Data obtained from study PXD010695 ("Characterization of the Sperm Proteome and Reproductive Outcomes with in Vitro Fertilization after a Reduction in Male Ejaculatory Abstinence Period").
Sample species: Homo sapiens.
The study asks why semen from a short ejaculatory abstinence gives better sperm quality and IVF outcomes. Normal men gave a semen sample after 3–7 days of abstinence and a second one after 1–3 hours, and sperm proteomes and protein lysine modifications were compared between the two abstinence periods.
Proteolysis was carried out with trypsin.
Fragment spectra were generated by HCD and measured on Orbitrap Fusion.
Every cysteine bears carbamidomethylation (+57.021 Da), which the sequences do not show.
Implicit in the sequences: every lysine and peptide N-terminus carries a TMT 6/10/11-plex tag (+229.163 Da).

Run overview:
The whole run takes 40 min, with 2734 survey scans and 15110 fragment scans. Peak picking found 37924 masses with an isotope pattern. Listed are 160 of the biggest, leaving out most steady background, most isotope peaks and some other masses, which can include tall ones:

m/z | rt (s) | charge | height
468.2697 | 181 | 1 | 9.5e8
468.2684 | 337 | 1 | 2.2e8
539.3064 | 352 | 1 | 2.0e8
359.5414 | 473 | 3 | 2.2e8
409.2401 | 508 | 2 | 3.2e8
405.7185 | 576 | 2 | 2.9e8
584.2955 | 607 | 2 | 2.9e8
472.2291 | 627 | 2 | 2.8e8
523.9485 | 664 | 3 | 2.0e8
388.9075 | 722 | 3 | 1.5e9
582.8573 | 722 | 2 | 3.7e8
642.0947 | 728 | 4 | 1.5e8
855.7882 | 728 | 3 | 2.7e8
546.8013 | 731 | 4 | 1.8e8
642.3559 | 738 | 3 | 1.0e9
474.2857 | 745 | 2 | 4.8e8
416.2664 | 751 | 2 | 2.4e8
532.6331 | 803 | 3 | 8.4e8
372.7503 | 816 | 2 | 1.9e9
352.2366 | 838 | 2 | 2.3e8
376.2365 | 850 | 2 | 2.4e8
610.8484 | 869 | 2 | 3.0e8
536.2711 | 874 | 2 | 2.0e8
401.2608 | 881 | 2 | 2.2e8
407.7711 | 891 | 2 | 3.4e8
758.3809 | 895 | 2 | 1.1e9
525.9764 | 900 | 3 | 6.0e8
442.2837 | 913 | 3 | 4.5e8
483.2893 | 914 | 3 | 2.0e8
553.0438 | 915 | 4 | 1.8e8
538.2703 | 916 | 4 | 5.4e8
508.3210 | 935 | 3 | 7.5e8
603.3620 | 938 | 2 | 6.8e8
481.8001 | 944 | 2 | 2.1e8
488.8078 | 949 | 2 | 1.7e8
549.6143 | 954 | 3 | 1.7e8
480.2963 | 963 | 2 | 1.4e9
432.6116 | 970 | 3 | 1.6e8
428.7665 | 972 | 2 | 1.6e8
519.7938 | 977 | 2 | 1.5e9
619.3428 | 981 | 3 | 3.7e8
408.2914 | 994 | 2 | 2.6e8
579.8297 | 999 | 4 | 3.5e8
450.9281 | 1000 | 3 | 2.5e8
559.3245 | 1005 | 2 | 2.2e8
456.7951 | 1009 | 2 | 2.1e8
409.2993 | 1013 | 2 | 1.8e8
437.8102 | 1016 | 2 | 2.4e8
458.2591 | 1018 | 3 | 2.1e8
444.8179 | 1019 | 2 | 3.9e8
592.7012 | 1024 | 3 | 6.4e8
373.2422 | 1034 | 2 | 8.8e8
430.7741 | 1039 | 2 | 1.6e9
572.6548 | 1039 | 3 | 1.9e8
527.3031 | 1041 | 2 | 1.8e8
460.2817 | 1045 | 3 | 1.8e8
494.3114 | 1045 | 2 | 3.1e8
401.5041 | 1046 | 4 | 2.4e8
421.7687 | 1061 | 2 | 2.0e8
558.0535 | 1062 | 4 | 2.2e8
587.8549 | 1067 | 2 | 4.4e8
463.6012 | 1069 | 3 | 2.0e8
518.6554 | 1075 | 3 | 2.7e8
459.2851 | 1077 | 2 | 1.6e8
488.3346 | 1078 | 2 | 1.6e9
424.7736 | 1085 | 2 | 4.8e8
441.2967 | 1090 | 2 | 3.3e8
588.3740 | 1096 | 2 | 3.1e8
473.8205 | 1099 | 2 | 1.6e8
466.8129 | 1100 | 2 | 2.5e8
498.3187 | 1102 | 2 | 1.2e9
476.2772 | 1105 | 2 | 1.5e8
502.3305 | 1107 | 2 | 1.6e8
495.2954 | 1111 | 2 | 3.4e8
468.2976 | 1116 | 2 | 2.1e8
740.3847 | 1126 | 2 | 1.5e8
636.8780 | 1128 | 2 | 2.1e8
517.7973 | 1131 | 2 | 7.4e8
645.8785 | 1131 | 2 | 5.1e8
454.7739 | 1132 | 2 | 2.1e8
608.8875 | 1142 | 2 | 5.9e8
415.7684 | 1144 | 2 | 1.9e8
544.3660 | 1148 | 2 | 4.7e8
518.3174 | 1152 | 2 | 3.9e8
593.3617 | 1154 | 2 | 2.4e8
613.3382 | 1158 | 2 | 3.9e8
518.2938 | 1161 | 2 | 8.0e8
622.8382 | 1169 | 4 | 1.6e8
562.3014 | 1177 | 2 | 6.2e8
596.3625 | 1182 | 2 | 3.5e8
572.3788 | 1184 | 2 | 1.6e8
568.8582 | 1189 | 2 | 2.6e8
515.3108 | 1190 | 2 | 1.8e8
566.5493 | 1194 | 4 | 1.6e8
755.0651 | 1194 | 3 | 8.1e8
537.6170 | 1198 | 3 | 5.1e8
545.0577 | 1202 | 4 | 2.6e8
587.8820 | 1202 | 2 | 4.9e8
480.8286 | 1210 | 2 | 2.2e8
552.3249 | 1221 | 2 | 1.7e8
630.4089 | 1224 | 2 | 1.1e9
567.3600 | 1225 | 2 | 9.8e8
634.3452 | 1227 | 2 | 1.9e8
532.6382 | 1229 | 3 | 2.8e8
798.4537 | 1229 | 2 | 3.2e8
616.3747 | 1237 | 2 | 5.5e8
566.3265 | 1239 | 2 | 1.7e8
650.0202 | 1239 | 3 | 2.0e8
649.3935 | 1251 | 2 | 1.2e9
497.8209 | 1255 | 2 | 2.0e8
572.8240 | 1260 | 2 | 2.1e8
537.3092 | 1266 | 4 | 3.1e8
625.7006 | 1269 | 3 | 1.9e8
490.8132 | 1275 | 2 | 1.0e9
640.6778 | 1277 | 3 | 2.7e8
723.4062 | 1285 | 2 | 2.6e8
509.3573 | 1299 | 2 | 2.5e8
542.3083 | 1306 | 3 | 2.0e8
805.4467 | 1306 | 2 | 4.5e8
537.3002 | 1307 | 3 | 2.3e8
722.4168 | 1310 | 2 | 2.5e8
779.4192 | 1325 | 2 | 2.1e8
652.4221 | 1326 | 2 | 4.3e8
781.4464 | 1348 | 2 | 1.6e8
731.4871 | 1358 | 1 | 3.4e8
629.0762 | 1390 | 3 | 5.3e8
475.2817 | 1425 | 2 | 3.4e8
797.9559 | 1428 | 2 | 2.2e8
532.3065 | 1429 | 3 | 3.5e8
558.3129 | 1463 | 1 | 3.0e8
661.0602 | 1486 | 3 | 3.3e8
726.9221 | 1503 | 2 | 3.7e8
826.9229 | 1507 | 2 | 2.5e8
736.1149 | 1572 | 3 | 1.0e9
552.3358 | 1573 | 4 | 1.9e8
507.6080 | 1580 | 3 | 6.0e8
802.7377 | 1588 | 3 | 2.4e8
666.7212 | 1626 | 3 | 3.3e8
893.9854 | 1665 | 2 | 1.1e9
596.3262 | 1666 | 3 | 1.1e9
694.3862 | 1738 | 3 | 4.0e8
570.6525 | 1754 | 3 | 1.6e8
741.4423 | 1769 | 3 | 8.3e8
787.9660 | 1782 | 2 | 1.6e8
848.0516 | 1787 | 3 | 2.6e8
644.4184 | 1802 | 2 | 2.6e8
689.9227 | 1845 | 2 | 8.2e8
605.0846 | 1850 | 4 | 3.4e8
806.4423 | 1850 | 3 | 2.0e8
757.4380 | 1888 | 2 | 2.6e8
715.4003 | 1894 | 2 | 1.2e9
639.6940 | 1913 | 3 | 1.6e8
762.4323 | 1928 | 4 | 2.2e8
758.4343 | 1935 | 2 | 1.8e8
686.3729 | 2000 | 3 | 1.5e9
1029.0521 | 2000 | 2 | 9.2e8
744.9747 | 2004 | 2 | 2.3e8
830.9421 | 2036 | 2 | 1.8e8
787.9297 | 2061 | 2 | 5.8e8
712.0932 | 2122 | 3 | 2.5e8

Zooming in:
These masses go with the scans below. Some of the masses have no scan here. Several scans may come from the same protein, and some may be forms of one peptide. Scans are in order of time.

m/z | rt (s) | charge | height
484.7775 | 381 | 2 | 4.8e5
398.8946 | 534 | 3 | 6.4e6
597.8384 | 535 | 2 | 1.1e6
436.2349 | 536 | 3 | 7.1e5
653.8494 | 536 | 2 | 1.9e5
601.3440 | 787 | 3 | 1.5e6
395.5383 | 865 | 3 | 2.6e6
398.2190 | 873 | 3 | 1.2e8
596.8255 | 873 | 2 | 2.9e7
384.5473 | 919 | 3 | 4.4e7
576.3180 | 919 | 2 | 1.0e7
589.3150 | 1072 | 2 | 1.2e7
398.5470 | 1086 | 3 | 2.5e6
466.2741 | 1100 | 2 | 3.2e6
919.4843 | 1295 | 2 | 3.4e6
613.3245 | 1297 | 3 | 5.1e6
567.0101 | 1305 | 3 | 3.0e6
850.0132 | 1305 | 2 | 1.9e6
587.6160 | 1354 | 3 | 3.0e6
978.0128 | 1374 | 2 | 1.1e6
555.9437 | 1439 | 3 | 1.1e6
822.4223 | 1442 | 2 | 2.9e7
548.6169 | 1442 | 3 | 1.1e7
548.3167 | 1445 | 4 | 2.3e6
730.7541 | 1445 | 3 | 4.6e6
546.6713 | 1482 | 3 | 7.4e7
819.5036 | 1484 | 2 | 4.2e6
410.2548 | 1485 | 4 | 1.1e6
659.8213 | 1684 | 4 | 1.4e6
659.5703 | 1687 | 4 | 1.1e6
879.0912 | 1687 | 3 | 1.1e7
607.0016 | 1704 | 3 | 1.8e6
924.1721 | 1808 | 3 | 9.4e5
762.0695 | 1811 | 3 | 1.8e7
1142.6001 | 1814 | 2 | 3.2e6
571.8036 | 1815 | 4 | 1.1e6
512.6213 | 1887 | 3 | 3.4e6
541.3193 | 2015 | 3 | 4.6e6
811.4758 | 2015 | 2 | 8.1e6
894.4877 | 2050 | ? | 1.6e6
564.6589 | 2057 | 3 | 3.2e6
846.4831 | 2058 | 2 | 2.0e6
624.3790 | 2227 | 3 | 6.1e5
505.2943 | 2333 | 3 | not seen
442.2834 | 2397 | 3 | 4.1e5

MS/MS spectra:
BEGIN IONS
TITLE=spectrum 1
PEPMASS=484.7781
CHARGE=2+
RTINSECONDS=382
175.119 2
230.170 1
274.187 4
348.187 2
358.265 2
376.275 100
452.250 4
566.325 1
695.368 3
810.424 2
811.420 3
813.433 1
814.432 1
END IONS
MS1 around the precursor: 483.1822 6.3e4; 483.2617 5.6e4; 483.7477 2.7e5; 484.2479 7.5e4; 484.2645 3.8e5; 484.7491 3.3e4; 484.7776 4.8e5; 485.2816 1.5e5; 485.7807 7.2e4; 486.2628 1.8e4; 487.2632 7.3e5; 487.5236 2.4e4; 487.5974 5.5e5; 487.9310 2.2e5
Candidate peptides:
  AGHAEVR, 90%
Fragment ions: y1 175.119, cleaved tag 230.170, y2 274.187, b5^2 348.187, b4 566.325, b5 695.368

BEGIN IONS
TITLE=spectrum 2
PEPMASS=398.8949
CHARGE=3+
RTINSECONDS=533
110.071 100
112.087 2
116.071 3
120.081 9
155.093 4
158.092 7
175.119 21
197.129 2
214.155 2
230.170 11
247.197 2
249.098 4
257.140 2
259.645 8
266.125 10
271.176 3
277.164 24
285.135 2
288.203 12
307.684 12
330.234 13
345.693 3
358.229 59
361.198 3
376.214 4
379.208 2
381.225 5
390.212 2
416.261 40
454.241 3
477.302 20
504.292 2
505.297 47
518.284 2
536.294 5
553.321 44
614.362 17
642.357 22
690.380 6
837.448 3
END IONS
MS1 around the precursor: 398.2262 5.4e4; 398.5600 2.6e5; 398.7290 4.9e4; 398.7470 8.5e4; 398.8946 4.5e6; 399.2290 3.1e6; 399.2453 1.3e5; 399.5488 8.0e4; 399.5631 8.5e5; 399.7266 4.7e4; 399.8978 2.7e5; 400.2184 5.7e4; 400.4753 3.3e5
Candidate peptides:
  QFHHQLR, 99%
Fragment ions: imm H 110.071, imm R-NH3 112.087, imm F 120.081, y1-NH3 158.092, y1 175.119, cleaved tag 230.170, int. FH-CO 257.140, int. HQ 266.125, y2-NH3 271.176, y4^2 277.164, int. FH 285.135, y2 288.203, a1 330.234, y5^2 345.693, b1 358.229, int. HQL 379.208, b4^2 390.212, y3 416.261, b5^2 454.241, a2 477.302, b2 505.297, y4-NH3 536.294, y4 553.321, a3 614.362, b3 642.357, y5 690.380, y6 837.448

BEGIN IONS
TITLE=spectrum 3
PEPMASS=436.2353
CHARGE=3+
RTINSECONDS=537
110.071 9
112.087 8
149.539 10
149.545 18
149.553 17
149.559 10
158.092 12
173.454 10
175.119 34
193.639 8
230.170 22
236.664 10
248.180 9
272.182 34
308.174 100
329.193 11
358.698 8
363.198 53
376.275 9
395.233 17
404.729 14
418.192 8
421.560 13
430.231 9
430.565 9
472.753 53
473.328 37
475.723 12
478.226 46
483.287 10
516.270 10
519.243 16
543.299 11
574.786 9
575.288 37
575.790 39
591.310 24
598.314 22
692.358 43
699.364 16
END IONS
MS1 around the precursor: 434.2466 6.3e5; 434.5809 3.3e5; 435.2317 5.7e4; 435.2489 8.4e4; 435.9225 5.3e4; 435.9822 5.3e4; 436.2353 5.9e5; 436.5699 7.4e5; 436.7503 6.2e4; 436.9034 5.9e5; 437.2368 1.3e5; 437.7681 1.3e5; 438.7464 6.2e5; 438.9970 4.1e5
Candidate peptides:
  RNDTLDSTR, 99%
Fragment ions: imm R-NH3 112.087, y1-NH3 158.092, y1 175.119, b1^2 193.639, cleaved tag 230.170, b3^2 308.174, b4^2 358.698, y3 363.198, precursor-H2O^3 430.231, precursor-H2O^3 13C 430.565, b6^2 472.753, y4 478.226, b2-NH3 483.287, b7^2 516.270, y5 591.310, b3-NH3 598.314, y6 692.358, b4-NH3 699.364

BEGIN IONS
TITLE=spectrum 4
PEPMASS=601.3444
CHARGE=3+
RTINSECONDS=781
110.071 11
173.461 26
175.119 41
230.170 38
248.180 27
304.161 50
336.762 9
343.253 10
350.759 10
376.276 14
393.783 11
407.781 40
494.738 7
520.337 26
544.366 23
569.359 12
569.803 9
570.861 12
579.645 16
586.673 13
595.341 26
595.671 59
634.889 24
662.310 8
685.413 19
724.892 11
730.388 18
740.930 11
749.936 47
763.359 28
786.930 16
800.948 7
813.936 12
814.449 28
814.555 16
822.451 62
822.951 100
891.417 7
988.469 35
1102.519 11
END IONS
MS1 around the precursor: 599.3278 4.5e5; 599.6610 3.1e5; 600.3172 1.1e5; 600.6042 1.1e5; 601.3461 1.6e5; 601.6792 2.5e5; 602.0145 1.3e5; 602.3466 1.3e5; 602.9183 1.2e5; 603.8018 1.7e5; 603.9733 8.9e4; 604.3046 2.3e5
Candidate peptides:
  LKNPQTQTEER, 99%
Fragment ions: y1 175.119, cleaved tag 230.170, y2 304.161, b1 343.253, b2^2 350.759, b3^2 407.781, y8^2 494.738, b5^2 520.337, int. KNP 569.359, b6^2 570.861, precursor-H2O^3 595.341, precursor-NH3^3 595.671, b7^2 634.889, y5 662.310, b8^2 685.413, y10^2 730.388, b9-H2O^2 740.930, b9^2 749.936, y6 763.359, b10^2 814.449, b3 814.555, y7 891.417, y8 988.469, y9 1102.519

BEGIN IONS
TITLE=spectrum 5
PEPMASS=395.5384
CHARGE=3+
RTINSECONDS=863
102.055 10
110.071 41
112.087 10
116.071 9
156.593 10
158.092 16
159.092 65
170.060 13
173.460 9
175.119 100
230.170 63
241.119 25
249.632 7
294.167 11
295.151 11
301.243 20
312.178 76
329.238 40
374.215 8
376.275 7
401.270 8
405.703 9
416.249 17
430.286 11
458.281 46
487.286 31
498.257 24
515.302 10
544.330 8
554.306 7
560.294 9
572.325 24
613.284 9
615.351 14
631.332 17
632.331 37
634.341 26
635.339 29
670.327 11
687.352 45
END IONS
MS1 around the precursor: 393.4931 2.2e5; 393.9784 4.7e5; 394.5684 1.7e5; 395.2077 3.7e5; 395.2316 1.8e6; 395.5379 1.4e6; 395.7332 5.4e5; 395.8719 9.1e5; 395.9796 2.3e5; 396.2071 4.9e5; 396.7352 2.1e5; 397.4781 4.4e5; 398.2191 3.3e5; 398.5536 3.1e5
Candidate peptides:
  VENDWHR, 99%
Fragment ions: imm E 102.055, imm H 110.071, imm R-NH3 112.087, y2^2 156.593, y1-NH3 158.092, imm W 159.092, y1 175.119, cleaved tag 230.170, y3-NH3^2 241.119, y3^2 249.632, y2-H2O 294.167, y2-NH3 295.151, a1 301.243, y2 312.178, b1 329.238, a2 430.286, b2 458.281, y3 498.257, a3 544.330, b3 572.325, y4 613.284, b4-NH3 670.327, b4 687.352

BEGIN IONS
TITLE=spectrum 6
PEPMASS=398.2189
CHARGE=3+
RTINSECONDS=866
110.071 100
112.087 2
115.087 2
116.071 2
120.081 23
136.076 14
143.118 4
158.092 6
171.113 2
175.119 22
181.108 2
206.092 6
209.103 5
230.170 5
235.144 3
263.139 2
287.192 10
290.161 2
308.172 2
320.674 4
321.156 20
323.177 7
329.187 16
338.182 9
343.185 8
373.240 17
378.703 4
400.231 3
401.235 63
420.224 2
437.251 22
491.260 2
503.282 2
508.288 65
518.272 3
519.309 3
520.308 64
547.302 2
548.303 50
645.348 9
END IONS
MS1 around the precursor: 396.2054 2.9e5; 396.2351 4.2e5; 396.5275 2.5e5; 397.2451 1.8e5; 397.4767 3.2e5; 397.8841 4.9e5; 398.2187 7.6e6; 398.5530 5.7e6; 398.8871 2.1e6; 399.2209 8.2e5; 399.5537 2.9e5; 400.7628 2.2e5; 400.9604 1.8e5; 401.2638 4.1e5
Candidate peptides:
  GNFHAVYR, 99%
Fragment ions: imm H 110.071, imm R-NH3 112.087, imm F 120.081, imm Y 136.076, int. AV-CO 143.118, y1-NH3 158.092, int. AV 171.113, y1 175.119, int. HA-CO 181.108, int. HA 209.103, cleaved tag 230.170, int. VY-CO 235.144, int. VY 263.139, b1 287.192, int. HAV 308.172, y2-NH3 321.156, y5^2 323.177, y2 338.182, b4^2 343.185, a2 373.240, b5^2 378.703, b2 401.235, y3-NH3 420.224, y3 437.251, y4-NH3 491.260, y4 508.288, a3 520.308, b3 548.303, y5 645.348

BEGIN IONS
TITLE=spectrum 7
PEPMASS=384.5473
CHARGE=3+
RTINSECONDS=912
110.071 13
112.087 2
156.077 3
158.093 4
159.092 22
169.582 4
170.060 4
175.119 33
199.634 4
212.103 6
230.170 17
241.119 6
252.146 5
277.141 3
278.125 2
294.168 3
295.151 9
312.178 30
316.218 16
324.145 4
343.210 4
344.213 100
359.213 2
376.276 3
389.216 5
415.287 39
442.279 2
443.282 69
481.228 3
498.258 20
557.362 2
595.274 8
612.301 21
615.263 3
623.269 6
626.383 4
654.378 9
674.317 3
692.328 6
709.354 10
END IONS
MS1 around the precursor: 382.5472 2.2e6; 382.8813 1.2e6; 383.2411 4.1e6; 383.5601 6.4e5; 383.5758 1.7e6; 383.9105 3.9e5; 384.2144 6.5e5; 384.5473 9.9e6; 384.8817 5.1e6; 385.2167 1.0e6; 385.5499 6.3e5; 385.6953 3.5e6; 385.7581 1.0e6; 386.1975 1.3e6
Candidate peptides:
  NVPNWHR, 99%
Fragment ions: imm H 110.071, imm R-NH3 112.087, y1-NH3 158.093, imm W 159.092, y1 175.119, int. PN 212.103, cleaved tag 230.170, y3-NH3^2 241.119, y2-H2O 294.168, y2-NH3 295.151, y2 312.178, a1 316.218, int. WH 324.145, b1 344.213, a2 415.287, b2 443.282, y3-NH3 481.228, y3 498.258, y4-NH3 595.274, y4 612.301, a4 626.383, b4 654.378, y5-NH3 692.328, y5 709.354

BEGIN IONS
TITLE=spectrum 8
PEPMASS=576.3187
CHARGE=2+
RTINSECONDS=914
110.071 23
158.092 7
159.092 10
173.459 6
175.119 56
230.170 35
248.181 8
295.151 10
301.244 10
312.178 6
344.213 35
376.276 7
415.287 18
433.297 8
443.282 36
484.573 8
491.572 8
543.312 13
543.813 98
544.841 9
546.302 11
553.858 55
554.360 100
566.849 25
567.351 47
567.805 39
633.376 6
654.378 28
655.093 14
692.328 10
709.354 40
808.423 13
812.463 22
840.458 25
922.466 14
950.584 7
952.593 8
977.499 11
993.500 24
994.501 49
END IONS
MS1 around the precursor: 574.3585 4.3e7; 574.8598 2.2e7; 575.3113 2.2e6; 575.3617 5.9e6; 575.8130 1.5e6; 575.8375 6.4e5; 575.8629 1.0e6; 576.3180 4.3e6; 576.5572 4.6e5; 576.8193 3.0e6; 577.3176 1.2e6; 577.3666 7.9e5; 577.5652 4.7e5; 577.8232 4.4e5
Same neutral mass as scan 7, at another charge and at about the same time. The peaks in common include that scan's b1, b2, b4, y1, y2 and y5.
Candidate peptides:
  NVPNWHR, 99%
Fragment ions: imm H 110.071, y1-NH3 158.092, imm W 159.092, y1 175.119, cleaved tag 230.170, y2-NH3 295.151, y2 312.178, b1 344.213, a2 415.287, b2 443.282, precursor-NH3^2 567.805, b4 654.378, y5-NH3 692.328, y5 709.354, y6 808.423, a5 812.463, b5 840.458

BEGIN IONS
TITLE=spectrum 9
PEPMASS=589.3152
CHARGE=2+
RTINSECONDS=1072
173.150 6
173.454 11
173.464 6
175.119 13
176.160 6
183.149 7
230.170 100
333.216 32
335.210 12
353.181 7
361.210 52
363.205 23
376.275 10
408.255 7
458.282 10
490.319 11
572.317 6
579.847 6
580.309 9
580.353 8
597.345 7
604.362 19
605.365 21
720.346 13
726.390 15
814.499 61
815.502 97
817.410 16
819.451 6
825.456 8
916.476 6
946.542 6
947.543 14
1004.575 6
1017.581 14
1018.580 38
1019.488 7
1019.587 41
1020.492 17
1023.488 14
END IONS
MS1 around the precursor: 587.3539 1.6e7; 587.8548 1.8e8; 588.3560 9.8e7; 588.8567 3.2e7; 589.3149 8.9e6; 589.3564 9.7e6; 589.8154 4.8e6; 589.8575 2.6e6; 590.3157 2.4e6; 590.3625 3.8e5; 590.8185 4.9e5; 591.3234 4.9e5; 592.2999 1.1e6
Candidate peptides:
  LDNMNVSR, 90%
Fragment ions: y1 175.119, cleaved tag 230.170, b2 458.282, precursor-H2O^2 580.309, y6 720.346, b5 817.410, b6 916.476

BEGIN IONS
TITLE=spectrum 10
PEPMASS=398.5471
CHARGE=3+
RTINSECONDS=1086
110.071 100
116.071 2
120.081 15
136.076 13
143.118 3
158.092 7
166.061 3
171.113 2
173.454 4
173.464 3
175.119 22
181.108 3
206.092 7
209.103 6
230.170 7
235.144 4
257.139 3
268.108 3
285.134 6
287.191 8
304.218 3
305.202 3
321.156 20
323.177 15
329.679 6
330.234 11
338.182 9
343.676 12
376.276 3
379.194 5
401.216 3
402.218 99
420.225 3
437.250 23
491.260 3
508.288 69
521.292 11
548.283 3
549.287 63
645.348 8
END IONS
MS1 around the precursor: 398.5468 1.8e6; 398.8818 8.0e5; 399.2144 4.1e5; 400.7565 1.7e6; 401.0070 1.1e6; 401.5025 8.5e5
Relative to scan 6, the neutral mass is about 0.98 Da heavier. The peaks in common include scan 6's b1, y1, y2, y3, y4, y5 and y5^2. Moved by the same mass, divided by the ion's charge: that scan's b2 to 402.218, b3 to 549.287, b4^2 to 343.676, b5^2 to 379.194.
Candidate peptides:
  GN[Deamidated]FHAVYR, 99%
Fragment ions: imm H 110.071, imm F 120.081, imm Y 136.076, int. AV-CO 143.118, y1-NH3 158.092, int. AV 171.113, y1 175.119, int. HA-CO 181.108, int. HA 209.103, cleaved tag 230.170, int. FH-CO 257.139, int. FH 285.134, b1 287.191, y2-NH3 321.156, y5^2 323.177, y2 338.182, b4^2 343.676, b5^2 379.194, b2 402.218, y3-NH3 420.225, y3 437.250, y4-NH3 491.260, y4 508.288, a3 521.292, b3 549.287, y5 645.348

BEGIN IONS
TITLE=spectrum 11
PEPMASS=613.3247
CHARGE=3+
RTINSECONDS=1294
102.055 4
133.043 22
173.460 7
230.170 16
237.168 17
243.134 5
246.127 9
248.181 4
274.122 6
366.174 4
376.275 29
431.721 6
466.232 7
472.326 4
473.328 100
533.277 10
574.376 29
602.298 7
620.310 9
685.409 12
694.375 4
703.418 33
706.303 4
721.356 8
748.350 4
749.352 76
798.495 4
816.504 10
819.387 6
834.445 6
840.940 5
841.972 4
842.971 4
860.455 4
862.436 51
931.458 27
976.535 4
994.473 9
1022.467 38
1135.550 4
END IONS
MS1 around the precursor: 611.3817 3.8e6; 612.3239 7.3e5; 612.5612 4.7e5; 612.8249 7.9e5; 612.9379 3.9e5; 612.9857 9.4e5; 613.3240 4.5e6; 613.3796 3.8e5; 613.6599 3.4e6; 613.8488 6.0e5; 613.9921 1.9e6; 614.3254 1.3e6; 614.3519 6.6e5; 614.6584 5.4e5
Candidate peptides:
  SSESELCIETPK, 99%
Fragment ions: imm E 102.055, imm C(cam) 133.043, cleaved tag 230.170, y2^2 237.168, int. EL 243.134, int. LC-CO 246.127, int. LC 274.122, y1 376.275, y2 473.328, b3 533.277, y3 574.376, b4-H2O 602.298, b4 620.310, y4-H2O 685.409, y4 703.418, a5 721.356, b5 749.352, y5-H2O 798.495, y5 816.504, a6 834.445, b6 862.436, y6 976.535, a7 994.473, b7 1022.467, b8 1135.550

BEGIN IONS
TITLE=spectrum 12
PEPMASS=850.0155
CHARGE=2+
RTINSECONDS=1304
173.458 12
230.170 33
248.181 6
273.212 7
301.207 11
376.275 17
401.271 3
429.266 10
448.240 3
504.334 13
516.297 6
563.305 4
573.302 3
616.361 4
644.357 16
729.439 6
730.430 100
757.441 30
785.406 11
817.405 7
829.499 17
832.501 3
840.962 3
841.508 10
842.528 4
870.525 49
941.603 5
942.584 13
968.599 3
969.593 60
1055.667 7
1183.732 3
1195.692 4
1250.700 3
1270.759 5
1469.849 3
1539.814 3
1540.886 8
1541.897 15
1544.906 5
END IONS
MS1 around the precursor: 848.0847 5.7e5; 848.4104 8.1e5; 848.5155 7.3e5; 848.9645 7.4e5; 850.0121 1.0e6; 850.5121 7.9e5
Candidate peptides:
  AQSQLLVPEQK, 99%
Fragment ions: cleaved tag 230.170, a1 273.212, b1 301.207, y1 376.275, a2 401.271, b2 429.266, y2 504.334, b3 516.297, a4 616.361, b4 644.357, y4 730.430, b5 757.441, y5 829.499, a6 842.528, b6 870.525, a7 941.603, y6 942.584, b7 969.593, y7 1055.667, y8 1183.732, b9 1195.692, y9 1270.759

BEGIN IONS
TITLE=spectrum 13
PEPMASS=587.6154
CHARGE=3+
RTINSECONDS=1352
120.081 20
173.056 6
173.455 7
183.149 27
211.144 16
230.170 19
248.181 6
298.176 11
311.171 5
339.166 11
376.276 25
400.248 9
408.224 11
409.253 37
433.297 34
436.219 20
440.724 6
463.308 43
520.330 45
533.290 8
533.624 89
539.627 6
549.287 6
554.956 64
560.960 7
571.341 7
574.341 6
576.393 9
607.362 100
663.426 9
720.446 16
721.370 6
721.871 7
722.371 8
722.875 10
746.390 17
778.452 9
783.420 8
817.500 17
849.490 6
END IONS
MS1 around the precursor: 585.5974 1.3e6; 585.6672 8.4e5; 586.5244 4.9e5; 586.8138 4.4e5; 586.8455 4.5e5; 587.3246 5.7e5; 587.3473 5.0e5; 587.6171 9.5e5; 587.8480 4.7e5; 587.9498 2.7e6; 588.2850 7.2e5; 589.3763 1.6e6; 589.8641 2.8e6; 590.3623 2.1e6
Candidate peptides: not identified

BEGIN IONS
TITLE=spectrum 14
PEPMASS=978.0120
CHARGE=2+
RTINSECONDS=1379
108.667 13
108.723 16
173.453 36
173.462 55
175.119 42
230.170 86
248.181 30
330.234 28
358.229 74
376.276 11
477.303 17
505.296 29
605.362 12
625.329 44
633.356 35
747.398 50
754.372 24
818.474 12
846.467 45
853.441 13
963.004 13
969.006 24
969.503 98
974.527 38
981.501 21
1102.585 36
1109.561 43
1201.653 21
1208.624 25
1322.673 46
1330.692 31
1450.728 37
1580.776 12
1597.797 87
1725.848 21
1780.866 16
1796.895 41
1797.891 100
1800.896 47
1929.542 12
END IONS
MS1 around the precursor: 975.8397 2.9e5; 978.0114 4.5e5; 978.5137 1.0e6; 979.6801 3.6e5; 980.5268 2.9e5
Candidate peptides:
  QFQNVQQVEYSSIR, 99%
Fragment ions: y1 175.119, cleaved tag 230.170, a1 330.234, b1 358.229, a2 477.303, b2 505.296, a3 605.362, y5 625.329, b3 633.356, b4 747.398, y6 754.372, a5 818.474, b5 846.467, y7 853.441, precursor-H2O^2 969.006, precursor-NH3^2 969.503, b6 974.527, y8 981.501, b7 1102.585, y9 1109.561, b8 1201.653, y10 1208.624, y11 1322.673, b9 1330.692, y12 1450.728, b11 1580.776, y13 1597.797

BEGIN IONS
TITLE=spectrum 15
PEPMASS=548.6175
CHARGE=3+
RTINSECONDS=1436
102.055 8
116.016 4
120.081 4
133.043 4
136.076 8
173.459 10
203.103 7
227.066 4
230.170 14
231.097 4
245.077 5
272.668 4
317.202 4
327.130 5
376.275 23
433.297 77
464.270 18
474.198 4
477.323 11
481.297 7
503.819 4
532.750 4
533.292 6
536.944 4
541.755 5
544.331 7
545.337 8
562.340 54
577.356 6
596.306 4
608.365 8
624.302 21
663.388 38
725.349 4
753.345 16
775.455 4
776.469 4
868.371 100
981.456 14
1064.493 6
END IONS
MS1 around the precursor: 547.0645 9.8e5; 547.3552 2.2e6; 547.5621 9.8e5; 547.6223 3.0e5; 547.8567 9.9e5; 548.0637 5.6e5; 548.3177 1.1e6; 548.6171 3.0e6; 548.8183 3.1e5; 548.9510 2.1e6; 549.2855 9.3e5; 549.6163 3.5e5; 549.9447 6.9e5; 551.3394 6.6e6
Candidate peptides:
  SFCEDLTEGK, 99%
Fragment ions: imm E 102.055, imm F 120.081, imm C(cam) 133.043, int. TE-CO 203.103, int. ED-H2O 227.066, cleaved tag 230.170, int. TE 231.097, int. ED 245.077, y3-H2O^2 272.668, b1 317.202, y1 376.275, y2 433.297, b2 464.270, y3-H2O 544.331, y3 562.340, a3 596.306, b3 624.302, y4 663.388, a4 725.349, b4 753.345, y5 776.469, b5 868.371, b6 981.456, b7-H2O 1064.493

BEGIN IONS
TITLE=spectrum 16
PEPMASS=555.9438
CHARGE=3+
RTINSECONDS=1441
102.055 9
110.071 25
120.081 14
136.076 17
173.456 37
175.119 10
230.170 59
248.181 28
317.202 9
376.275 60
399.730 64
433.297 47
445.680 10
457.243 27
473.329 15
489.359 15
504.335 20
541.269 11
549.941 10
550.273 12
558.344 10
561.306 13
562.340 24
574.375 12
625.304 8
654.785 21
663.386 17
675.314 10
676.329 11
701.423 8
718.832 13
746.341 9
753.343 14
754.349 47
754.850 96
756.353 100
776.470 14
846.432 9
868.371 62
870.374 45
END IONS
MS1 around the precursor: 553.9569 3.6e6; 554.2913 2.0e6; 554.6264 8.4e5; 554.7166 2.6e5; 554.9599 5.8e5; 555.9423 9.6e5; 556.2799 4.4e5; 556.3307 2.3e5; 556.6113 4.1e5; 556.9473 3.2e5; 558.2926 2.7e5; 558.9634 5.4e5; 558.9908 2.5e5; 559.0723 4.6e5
Compared with scan 15, the neutral mass is about 21.98 Da heavier. Recurring here: that scan's b1, b4, y1, y2, y3, y4 and y5.
Candidate peptides:
  SFCEDLTEGK + a sodium ion in place of a proton (+21.982 Da) (site open), 90%
Fragment ions: imm E 102.055, imm F 120.081, cleaved tag 230.170, b1 317.202, y1 376.275, y2 433.297, y6^2 457.243, precursor-H2O^3 549.941, precursor-NH3^3 550.273, y3 562.340, y4 663.386, y9^2 675.314, b4 753.343, y5 776.470

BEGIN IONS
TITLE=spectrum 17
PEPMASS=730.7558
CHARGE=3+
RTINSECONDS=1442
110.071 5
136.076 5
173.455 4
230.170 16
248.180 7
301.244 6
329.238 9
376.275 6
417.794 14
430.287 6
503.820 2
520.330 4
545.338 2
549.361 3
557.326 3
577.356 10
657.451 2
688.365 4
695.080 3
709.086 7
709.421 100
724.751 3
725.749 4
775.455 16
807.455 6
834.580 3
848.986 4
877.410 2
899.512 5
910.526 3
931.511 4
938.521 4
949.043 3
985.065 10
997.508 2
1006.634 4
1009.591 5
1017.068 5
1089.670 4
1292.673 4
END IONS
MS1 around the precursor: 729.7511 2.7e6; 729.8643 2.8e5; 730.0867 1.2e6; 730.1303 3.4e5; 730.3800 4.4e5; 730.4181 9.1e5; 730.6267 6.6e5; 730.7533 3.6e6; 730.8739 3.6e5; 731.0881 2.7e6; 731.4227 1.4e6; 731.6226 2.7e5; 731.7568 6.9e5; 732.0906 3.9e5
Candidate peptides:
  VTFPTYVM[Oxidation]GDTKK, 99%
Fragment ions: imm Y 136.076, cleaved tag 230.170, a1 301.244, b1 329.238, y1 376.275, y3^2 417.794, b2 430.287, y5^2 503.820, a3 549.361, b3 577.356, precursor-CH4SO^3 709.421, precursor-H2O^3 724.751, b5 775.455, y10^2 807.455, y3 834.580, y12-CH4SO^2 899.512, a6 910.526, y12^2 931.511, b6 938.521, y5 1006.634, y6-CH4SO 1089.670, b10-CH4SO 1292.673

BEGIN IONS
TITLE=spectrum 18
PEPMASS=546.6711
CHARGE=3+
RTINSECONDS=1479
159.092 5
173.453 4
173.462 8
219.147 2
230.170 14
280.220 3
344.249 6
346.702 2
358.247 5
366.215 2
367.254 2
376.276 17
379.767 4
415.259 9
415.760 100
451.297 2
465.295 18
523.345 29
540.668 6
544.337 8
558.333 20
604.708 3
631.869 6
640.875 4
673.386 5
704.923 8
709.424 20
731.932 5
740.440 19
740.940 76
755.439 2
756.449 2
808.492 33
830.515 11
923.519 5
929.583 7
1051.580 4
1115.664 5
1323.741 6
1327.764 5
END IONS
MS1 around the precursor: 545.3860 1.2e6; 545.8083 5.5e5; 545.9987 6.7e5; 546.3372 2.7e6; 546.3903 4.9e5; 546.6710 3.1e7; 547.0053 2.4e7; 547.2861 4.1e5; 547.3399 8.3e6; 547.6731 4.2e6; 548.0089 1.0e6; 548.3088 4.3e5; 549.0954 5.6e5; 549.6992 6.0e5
Candidate peptides:
  KGADVWFK, 99%
Fragment ions: imm W 159.092, cleaved tag 230.170, y3-NH3^2 346.702, b3^2 358.247, y1 376.276, b4^2 415.760, b5^2 465.295, y2 523.345, precursor-H2O^3 540.668, b6^2 558.333, b7^2 631.869, y3 709.424, y4 808.492, b4 830.515, y5 923.519, b5 929.583, y7 1051.580, b6 1115.664

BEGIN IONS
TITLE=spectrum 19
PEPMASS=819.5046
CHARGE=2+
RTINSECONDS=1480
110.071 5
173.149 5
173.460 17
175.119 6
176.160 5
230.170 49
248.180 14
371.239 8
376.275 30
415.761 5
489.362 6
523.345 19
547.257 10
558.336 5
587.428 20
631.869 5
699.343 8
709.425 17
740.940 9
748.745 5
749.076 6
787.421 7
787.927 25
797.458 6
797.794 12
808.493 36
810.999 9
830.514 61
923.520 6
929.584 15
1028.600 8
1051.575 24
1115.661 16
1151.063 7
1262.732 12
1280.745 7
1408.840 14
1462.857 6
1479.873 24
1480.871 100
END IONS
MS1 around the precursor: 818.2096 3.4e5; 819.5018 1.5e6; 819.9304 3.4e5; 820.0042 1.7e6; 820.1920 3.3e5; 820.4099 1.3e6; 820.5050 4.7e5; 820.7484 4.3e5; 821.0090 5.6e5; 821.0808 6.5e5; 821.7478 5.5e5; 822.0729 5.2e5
The same neutral mass as scan 18, at another charge and at about the same time. Recurring here: that scan's b6^2, b7^2, y1, y2, y3, y4, y5 and y7.
Candidate peptides:
  KGADVWFK, 99%
Fragment ions: cleaved tag 230.170, y1 376.275, b4^2 415.761, y2 523.345, b6^2 558.336, b1 587.428, b7^2 631.869, y3 709.425, y4 808.493, b4 830.514, y5 923.520, b5 929.584, y7 1051.575, b6 1115.661, b7 1262.732

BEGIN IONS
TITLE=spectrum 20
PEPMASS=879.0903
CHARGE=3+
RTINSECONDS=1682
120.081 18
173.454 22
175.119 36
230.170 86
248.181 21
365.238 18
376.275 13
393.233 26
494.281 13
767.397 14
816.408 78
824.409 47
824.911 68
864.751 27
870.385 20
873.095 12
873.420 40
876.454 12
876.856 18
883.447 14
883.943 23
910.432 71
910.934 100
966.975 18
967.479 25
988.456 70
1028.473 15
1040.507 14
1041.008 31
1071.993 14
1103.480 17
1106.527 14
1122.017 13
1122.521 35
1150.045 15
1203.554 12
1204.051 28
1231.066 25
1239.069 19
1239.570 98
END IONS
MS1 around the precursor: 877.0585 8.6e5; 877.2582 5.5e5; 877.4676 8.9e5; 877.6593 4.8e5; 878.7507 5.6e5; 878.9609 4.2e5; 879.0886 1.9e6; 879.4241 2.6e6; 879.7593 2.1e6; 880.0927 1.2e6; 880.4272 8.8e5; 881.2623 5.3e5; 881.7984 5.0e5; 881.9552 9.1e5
Candidate peptides:
  YTSCETGFKDGDLFMSYR, 99%
Fragment ions: imm F 120.081, y1 175.119, cleaved tag 230.170, a1 365.238, b1 393.233, b2 494.281, y6 816.408, b10^2 824.409, b10^2 13C 824.911, b5 870.385, precursor-H2O^3 873.095, precursor-NH3^3 873.420, y13^2 883.447, y13^2 13C 883.943, b12^2 910.432, b12^2 13C 910.934, b13^2 966.975, b13^2 13C 967.479, y8 988.456, b14^2 1040.507, b14^2 13C 1041.008, y9 1103.480, y17^2 1122.017, b17^2 1231.066

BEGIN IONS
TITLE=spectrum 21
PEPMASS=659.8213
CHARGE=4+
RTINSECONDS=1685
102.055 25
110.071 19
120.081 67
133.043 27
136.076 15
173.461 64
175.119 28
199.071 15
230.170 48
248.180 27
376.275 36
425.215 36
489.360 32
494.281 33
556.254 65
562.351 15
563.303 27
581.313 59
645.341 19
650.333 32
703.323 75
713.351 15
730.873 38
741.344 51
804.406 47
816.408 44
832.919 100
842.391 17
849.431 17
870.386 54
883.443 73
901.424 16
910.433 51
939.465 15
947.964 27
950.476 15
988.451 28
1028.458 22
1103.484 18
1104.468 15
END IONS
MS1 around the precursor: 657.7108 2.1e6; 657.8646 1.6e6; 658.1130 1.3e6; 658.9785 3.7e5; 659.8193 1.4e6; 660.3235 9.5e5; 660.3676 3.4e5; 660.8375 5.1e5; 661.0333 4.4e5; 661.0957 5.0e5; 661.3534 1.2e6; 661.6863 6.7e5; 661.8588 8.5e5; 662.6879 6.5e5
Candidate peptides:
  YTSCETGFKDGDLFMSYR selected as M+1, 99%
Fragment ions: imm E 102.055, imm F 120.081, imm C(cam) 133.043, imm Y 136.076, y1 175.119, cleaved tag 230.170, y3 425.215, b2 494.281, y4 556.254, int. GFK 562.351, b3-H2O 563.303, b3 581.313, int. KDGD 645.341, y5 703.323, a4 713.351, y10^2 730.873, b4 741.344, y11^2 804.406, y6 816.408, y12^2 832.919, a5 842.391, b5 870.386, y13^2 883.443, b12-H2O^2 901.424, b12^2 910.433, y14^2 947.964, y8 988.451, b7 1028.458, y9 1103.484

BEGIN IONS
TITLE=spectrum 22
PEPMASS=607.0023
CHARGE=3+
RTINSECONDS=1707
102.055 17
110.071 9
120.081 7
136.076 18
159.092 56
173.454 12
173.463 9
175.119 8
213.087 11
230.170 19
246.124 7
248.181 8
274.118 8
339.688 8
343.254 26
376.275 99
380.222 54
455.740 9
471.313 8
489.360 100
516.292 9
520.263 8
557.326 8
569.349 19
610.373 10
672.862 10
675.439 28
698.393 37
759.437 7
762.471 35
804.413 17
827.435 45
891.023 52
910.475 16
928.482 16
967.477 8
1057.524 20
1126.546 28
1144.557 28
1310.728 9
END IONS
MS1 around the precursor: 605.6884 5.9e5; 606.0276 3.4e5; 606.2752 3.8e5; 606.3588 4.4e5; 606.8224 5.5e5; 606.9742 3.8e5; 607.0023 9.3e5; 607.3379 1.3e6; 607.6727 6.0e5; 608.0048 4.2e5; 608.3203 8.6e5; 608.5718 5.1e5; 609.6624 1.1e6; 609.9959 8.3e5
Candidate peptides:
  LPEEETESWIK, 99%
Fragment ions: imm E 102.055, imm W 159.092, cleaved tag 230.170, int. SW-CO 246.124, int. SW 274.118, b1 343.254, y1 376.275, y2 489.360, b3 569.349, y3 675.439, b4 698.393, y4 762.471, b5 827.435, b6-H2O 910.475, b6 928.482, b7 1057.524, b8-H2O 1126.546, b8 1144.557

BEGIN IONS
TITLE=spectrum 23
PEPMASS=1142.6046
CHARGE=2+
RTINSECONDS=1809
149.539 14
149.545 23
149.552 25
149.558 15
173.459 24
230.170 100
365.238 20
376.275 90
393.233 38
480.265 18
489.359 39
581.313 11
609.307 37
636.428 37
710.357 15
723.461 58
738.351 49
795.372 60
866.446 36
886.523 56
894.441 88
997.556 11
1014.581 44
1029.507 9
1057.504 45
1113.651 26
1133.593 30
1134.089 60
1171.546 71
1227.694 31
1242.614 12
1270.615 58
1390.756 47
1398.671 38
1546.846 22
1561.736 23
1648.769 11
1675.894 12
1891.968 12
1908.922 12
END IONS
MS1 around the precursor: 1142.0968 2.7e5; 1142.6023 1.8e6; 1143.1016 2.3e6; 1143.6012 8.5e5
Candidate peptides:
  YSEEGVYNVQYSFIK, 99%
Fragment ions: cleaved tag 230.170, a1 365.238, y1 376.275, b1 393.233, b2 480.265, y2 489.359, a3 581.313, b3 609.307, y3 636.428, a4 710.357, y4 723.461, b4 738.351, b5 795.372, a6 866.446, y5 886.523, b6 894.441, y6-NH3 997.556, y6 1014.581, a7 1029.507, b7 1057.504, y7 1113.651, precursor-H2O^2 1133.593, precursor-NH3^2 1134.089, b8 1171.546, y8 1227.694, a9 1242.614, b9 1270.615, y9 1390.756, b10 1398.671, y11 1546.846, b11 1561.736, b12 1648.769, y12 1675.894, y14 1891.968, b14 1908.922

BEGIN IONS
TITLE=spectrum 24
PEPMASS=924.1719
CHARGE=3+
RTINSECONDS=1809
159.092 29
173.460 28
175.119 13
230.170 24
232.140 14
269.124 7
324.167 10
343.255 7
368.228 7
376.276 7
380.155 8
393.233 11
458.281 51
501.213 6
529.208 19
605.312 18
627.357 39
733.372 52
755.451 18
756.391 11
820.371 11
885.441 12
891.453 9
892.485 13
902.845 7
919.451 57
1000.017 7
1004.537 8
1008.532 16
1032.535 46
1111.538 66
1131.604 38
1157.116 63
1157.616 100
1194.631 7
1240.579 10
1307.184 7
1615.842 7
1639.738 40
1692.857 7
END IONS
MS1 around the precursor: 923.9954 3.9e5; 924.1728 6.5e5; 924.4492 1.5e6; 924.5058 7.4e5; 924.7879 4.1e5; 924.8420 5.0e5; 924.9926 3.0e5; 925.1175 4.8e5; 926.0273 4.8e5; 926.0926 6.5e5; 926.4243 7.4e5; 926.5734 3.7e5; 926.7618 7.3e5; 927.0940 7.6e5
Candidate peptides:
  LDPTVPPLPFREEVYTSSQPLR, 60%
Fragment ions: y1 175.119, cleaved tag 230.170, b1 343.255, y3-NH3 368.228, b2 458.281, b5 755.451, y17-NH3^2 1000.017, y17^2 1008.532, y20^2 1157.116, y20^2 13C 1157.616
Probably mixed in: YPDQWIVPGGGMEPEEEPGGAAVR/3 at m/z 924.12, with b3 605.312, y7 627.357, b4 733.372, y9 885.441, b5 919.451, b6 1032.535, y11 1111.538, b7 1131.604, y12 1240.579, y17 1639.738

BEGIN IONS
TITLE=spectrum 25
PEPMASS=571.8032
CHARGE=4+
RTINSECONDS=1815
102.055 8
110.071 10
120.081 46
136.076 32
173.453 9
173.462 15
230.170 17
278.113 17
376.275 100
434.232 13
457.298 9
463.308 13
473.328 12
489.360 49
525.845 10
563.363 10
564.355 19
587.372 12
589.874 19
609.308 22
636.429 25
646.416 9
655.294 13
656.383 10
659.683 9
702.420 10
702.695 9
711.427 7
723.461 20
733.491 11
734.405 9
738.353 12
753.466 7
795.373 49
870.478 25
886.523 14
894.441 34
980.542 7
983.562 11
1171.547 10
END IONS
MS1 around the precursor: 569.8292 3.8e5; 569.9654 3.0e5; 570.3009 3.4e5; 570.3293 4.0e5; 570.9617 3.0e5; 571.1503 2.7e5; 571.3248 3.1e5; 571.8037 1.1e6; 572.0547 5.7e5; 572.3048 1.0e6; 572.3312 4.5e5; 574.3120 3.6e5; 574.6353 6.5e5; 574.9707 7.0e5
The same neutral mass as scan 23, in a different charge state and at about the same time. Recurring here: scan 23's b5, b6, b8, y1, y2, y3, y4 and y5.
Candidate peptides:
  YSEEGVYNVQYSFIK, 99%
Fragment ions: imm E 102.055, imm F 120.081, imm Y 136.076, cleaved tag 230.170, int. YN 278.113, y1 376.275, y2 489.360, b3 609.308, y3 636.429, y4 723.461, b4 738.353, b5 795.373, y5 886.523, b6 894.441, b8 1171.547

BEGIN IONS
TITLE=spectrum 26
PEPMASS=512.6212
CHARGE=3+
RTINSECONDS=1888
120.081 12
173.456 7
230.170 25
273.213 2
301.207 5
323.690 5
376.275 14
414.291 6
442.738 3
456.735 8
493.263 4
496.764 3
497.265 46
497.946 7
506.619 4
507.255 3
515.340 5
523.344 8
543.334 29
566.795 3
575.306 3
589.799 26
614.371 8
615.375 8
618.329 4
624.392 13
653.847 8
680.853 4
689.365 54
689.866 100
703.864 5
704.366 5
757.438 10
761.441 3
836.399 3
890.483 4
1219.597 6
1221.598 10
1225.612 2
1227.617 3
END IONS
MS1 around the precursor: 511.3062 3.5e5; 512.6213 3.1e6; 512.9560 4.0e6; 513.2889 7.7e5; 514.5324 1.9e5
Candidate peptides:
  ALEAFETFK plus a sodium ion in place of a proton (+21.982 Da), site not determined, 90%
Fragment ions: imm F 120.081, cleaved tag 230.170, a1 273.213, b1 301.207, y1 376.275, b2 414.291, y6^2 497.265, precursor-H2O^3 506.619, a3 515.340, y2 523.344, b3 543.334, b4 614.371, y8^2 618.329, y3 624.392, b5 761.441

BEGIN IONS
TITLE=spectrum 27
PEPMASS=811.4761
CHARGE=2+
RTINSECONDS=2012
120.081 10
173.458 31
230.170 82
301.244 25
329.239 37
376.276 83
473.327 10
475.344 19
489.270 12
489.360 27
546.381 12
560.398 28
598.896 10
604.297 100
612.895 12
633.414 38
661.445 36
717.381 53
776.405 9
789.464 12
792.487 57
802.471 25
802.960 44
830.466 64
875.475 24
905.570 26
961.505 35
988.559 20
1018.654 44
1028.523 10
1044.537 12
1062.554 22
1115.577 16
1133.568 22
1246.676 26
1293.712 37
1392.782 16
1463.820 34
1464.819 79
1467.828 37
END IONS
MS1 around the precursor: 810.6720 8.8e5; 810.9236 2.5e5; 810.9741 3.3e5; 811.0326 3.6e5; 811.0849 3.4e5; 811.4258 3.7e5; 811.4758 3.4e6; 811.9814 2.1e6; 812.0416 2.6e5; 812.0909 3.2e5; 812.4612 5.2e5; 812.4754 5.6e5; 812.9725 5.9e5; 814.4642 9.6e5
Candidate peptides:
  VCDLIMTAIK, 99%
Fragment ions: cleaved tag 230.170, a1 301.244, b1 329.239, y1 376.276, b2 489.270, y2 489.360, y3 560.398, b3 604.297, y4 661.445, b4 717.381, y5 792.487, precursor-H2O^2 802.471, precursor-NH3^2 802.960, b5 830.466, y6 905.570, b6 961.505, y7 1018.654, b7-H2O 1044.537, b7 1062.554, b8-H2O 1115.577, b9 1246.676, y9 1293.712

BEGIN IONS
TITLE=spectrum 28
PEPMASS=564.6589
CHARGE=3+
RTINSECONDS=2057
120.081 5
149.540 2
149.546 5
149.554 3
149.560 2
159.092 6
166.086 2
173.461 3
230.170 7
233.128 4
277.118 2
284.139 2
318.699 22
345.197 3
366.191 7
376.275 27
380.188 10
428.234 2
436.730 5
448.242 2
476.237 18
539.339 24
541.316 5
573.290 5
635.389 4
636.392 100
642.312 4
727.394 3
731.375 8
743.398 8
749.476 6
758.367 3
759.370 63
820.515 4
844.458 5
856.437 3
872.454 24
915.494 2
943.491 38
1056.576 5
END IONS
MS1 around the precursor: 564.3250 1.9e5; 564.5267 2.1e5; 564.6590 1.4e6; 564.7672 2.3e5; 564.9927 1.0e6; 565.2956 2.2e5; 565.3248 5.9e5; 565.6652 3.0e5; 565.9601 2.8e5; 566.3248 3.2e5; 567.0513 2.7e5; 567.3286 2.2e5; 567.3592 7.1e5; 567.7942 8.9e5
Candidate peptides:
  DMPWLALPYK, 99%
Fragment ions: imm W 159.092, cleaved tag 230.170, int. PW 284.139, y3^2 318.699, b1 345.197, y1 376.275, a2 448.242, b2 476.237, y2 539.339, b3 573.290, y3 636.392, a4 731.375, y4 749.476, b4 759.370, y5 820.515, a5 844.458, b5 872.454, a6 915.494, b6 943.491, b7 1056.576

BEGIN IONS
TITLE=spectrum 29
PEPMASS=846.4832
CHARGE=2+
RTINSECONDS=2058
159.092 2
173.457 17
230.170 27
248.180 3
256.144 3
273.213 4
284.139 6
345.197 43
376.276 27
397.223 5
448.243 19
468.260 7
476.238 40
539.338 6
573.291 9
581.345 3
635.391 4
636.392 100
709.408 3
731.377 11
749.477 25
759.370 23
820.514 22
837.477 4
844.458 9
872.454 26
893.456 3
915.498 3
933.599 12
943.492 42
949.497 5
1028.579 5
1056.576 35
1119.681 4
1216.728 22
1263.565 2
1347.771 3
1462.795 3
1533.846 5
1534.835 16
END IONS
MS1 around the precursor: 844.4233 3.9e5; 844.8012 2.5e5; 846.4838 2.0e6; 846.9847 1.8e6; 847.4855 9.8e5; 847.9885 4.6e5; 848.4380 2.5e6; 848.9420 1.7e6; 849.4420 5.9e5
The same neutral mass as scan 28, at another charge and at about the same time. Recurring here: that scan's b5, b6, b7, y1, y2, y3, y4 and y5.
Candidate peptides:
  DMPWLALPYK, 99%
Fragment ions: imm W 159.092, cleaved tag 230.170, int. PW-CO 256.144, int. PW 284.139, b1 345.197, y1 376.276, int. PWL 397.223, a2 448.243, int. PWLA 468.260, b2 476.238, y2 539.338, b3 573.291, int. PWLAL 581.345, y3 636.392, a4 731.377, y4 749.477, b4 759.370, y5 820.514, precursor-H2O^2 837.477, a5 844.458, b5 872.454, a6 915.498, y6 933.599, b6 943.492, a7 1028.579, b7 1056.576, y7 1119.681, y8 1216.728, y9 1347.771

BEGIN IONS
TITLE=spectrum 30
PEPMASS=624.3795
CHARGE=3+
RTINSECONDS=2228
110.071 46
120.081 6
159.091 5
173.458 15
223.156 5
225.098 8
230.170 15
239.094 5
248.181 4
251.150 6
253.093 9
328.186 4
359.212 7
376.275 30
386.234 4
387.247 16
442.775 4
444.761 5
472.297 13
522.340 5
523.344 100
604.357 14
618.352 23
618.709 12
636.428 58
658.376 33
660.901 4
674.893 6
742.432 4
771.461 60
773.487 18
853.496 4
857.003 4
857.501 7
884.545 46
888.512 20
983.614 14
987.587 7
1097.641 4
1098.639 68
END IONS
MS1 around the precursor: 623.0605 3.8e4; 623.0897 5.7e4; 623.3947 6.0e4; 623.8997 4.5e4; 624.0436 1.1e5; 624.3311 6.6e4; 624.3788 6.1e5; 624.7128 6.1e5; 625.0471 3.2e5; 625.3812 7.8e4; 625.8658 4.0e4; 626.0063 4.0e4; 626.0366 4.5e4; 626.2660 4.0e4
Candidate peptides:
  EIWLLVDHLFK, 99%
Fragment ions: imm H 110.071, imm F 120.081, imm W 159.091, int. HL-CO 223.156, int. DH-CO 225.098, cleaved tag 230.170, int. HL 251.150, int. DH 253.093, int. LVD 328.186, b1 359.212, y1 376.275, y4^2 387.247, y5^2 444.761, b2 472.297, y2 523.344, b8^2 618.352, y3 636.428, b3 658.376, b9^2 674.893, b4 771.461, y4 773.487, b5 884.545, y5 888.512, b6 983.614, y6 987.587, b7 1098.639

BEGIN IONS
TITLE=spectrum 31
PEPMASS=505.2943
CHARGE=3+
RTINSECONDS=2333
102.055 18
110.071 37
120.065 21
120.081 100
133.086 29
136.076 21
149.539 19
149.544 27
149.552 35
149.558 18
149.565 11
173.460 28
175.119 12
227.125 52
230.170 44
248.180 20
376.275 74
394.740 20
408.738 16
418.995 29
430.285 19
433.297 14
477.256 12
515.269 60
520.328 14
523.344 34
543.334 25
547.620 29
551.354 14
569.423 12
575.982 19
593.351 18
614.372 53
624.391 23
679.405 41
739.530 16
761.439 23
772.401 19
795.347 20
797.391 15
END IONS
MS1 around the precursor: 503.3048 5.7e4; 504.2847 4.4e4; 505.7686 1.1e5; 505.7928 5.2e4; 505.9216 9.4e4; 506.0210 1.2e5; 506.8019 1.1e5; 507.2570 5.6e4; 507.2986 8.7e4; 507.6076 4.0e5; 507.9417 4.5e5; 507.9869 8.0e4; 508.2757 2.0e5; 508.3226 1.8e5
Compared with scan 26, the neutral mass is about 21.98 Da lighter. The peaks in common include scan 26's b3, b4, b5, y1, y2 and y3.
Candidate peptides:
  ALEAFETFK, 99%
Fragment ions: imm E 102.055, imm F 120.081, cleaved tag 230.170, y1 376.275, y2 523.344, b3 543.334, b4 614.372, y3 624.391, b5 761.439

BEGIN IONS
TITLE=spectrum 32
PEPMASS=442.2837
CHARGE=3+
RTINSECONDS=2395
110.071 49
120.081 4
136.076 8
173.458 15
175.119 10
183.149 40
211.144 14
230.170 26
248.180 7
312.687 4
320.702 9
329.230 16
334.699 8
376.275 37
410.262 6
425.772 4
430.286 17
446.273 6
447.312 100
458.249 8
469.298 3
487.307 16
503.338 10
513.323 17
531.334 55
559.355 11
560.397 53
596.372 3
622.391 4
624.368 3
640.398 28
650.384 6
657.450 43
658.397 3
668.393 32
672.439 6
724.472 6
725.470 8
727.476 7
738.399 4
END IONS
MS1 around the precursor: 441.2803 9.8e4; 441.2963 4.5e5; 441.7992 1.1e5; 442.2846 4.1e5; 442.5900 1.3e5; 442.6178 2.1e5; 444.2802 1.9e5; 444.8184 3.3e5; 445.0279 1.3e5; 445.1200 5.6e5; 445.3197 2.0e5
Candidate peptides:
  VTTHPLAK, 99%
Fragment ions: imm H 110.071, int. PL-CO 183.149, int. PL 211.144, cleaved tag 230.170, y4^2 329.230, b4^2 334.699, y1 376.275, b2 430.286, y2 447.312, a3 503.338, b3-H2O 513.323, b3 531.334, y3 560.397, a4 640.398, b4-H2O 650.384, y4 657.450, b4 668.393

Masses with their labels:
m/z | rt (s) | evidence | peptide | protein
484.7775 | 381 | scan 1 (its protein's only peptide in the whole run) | AGHAEVR | MMS19 (rests on one peptide)
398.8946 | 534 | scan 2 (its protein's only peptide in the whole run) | QFHHQLR | EIF3CL (or a close relative) (rests on one peptide)
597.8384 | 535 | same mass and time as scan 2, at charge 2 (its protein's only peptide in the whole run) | QFHHQLR | EIF3CL (or a close relative) (rests on one peptide)
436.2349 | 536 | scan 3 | RNDTLDSTR | TRPM8
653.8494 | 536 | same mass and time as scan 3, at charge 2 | RNDTLDSTR | TRPM8
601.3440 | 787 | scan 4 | LKNPQTQTEER | RNF213
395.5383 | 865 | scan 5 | VENDWHR | RNF213
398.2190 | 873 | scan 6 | GNFHAVYR | S100A8
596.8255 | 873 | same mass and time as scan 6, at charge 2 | GNFHAVYR | S100A8
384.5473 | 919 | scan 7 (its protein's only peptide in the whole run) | NVPNWHR | RAN (rests on one peptide)
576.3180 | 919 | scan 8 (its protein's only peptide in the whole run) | NVPNWHR | RAN (rests on one peptide)
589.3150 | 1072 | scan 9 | LDNMNVSR | HUWE1
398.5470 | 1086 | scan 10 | GN[Deamidated]FHAVYR | S100A8
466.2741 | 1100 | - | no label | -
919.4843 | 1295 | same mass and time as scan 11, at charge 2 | SSESELCIETPK | HUWE1
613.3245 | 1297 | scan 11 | SSESELCIETPK | HUWE1
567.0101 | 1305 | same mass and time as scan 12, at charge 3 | AQSQLLVPEQK | OCRL
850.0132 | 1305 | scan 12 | AQSQLLVPEQK | OCRL
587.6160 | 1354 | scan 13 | no label | -
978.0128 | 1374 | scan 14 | QFQNVQQVEYSSIR | RNF213
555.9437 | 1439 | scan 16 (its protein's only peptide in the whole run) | SFCEDLTEGK, carrying a sodium ion in place of a proton (+21.982 Da) at an undetermined site | GGPS1 (rests on one peptide)
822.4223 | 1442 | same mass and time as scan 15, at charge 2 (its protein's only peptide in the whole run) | SFCEDLTEGK | GGPS1 (rests on one peptide)
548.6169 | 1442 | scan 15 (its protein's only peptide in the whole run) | SFCEDLTEGK | GGPS1 (rests on one peptide)
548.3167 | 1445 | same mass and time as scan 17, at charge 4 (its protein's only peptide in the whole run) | VTFPTYVM[Oxidation]GDTKK | CABYR (rests on one peptide)
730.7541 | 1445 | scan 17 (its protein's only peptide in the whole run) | VTFPTYVM[Oxidation]GDTKK | CABYR (rests on one peptide)
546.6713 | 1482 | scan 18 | KGADVWFK | S100A8
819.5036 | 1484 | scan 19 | KGADVWFK | S100A8
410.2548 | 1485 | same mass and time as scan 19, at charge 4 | KGADVWFK | S100A8
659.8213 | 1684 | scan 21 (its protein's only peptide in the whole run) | YTSCETGFKDGDLFMSYR selected as M+1 | NT5C2 (rests on one peptide)
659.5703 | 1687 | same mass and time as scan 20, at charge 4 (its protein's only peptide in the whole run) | YTSCETGFKDGDLFMSYR | NT5C2 (rests on one peptide)
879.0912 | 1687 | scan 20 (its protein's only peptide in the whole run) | YTSCETGFKDGDLFMSYR | NT5C2 (rests on one peptide)
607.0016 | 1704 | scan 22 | LPEEETESWIK | TRPM8
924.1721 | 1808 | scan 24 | LDPTVPPLPFREEVYTSSQPLR (uncertain) | FAAH, if the peptide is right
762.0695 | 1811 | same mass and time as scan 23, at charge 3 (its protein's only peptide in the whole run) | YSEEGVYNVQYSFIK | ABHD10 (rests on one peptide)
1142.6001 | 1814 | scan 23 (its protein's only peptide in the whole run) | YSEEGVYNVQYSFIK | ABHD10 (rests on one peptide)
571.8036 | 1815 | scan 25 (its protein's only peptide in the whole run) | YSEEGVYNVQYSFIK | ABHD10 (rests on one peptide)
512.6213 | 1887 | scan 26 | ALEAFETFK plus a sodium ion in place of a proton (+21.982 Da), site not determined | SORD
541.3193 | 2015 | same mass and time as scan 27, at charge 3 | VCDLIMTAIK | HUWE1
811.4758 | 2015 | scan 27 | VCDLIMTAIK | HUWE1
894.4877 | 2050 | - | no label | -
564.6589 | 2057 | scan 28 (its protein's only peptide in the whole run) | DMPWLALPYK | NXN (rests on one peptide)
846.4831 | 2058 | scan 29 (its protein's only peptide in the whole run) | DMPWLALPYK | NXN (rests on one peptide)
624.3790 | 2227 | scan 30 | EIWLLVDHLFK | OCRL
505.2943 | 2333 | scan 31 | ALEAFETFK | SORD
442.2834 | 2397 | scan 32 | VTTHPLAK | PARK7

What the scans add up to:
- Scans 3 and 22: 2 peptides of Transient receptor potential cation channel subfamily M member 8 (TRPM8, Q7Z2W7). These scans cover residues 14-22 and 369-379 of its 1104 residues.
- Scans 4, 5 and 14: 3 peptides of E3 ubiquitin-protein ligase RNF213 (RNF213, Q63HN8). These scans cover residues 4270-4276, 4797-4810 and 5141-5151 of its 5207 residues.
- Scans 6, 10, 18 and 19: 2 peptides of Protein S100-A8 (S100A8, P05109). These scans cover residues 24-31 and 49-56 of its 93 residues.
- Scans 9, 11 and 27: 3 peptides of E3 ubiquitin-protein ligase HUWE1 (HUWE1, Q7Z6Z7). These scans cover residues 1461-1470, 3233-3244 and 3395-3402 of its 4374 residues.
- Scans 12 and 30: 2 peptides of Inositol polyphosphate 5-phosphatase OCRL (OCRL, Q01968). These scans cover residues 117-127 and 737-747 of its 901 residues.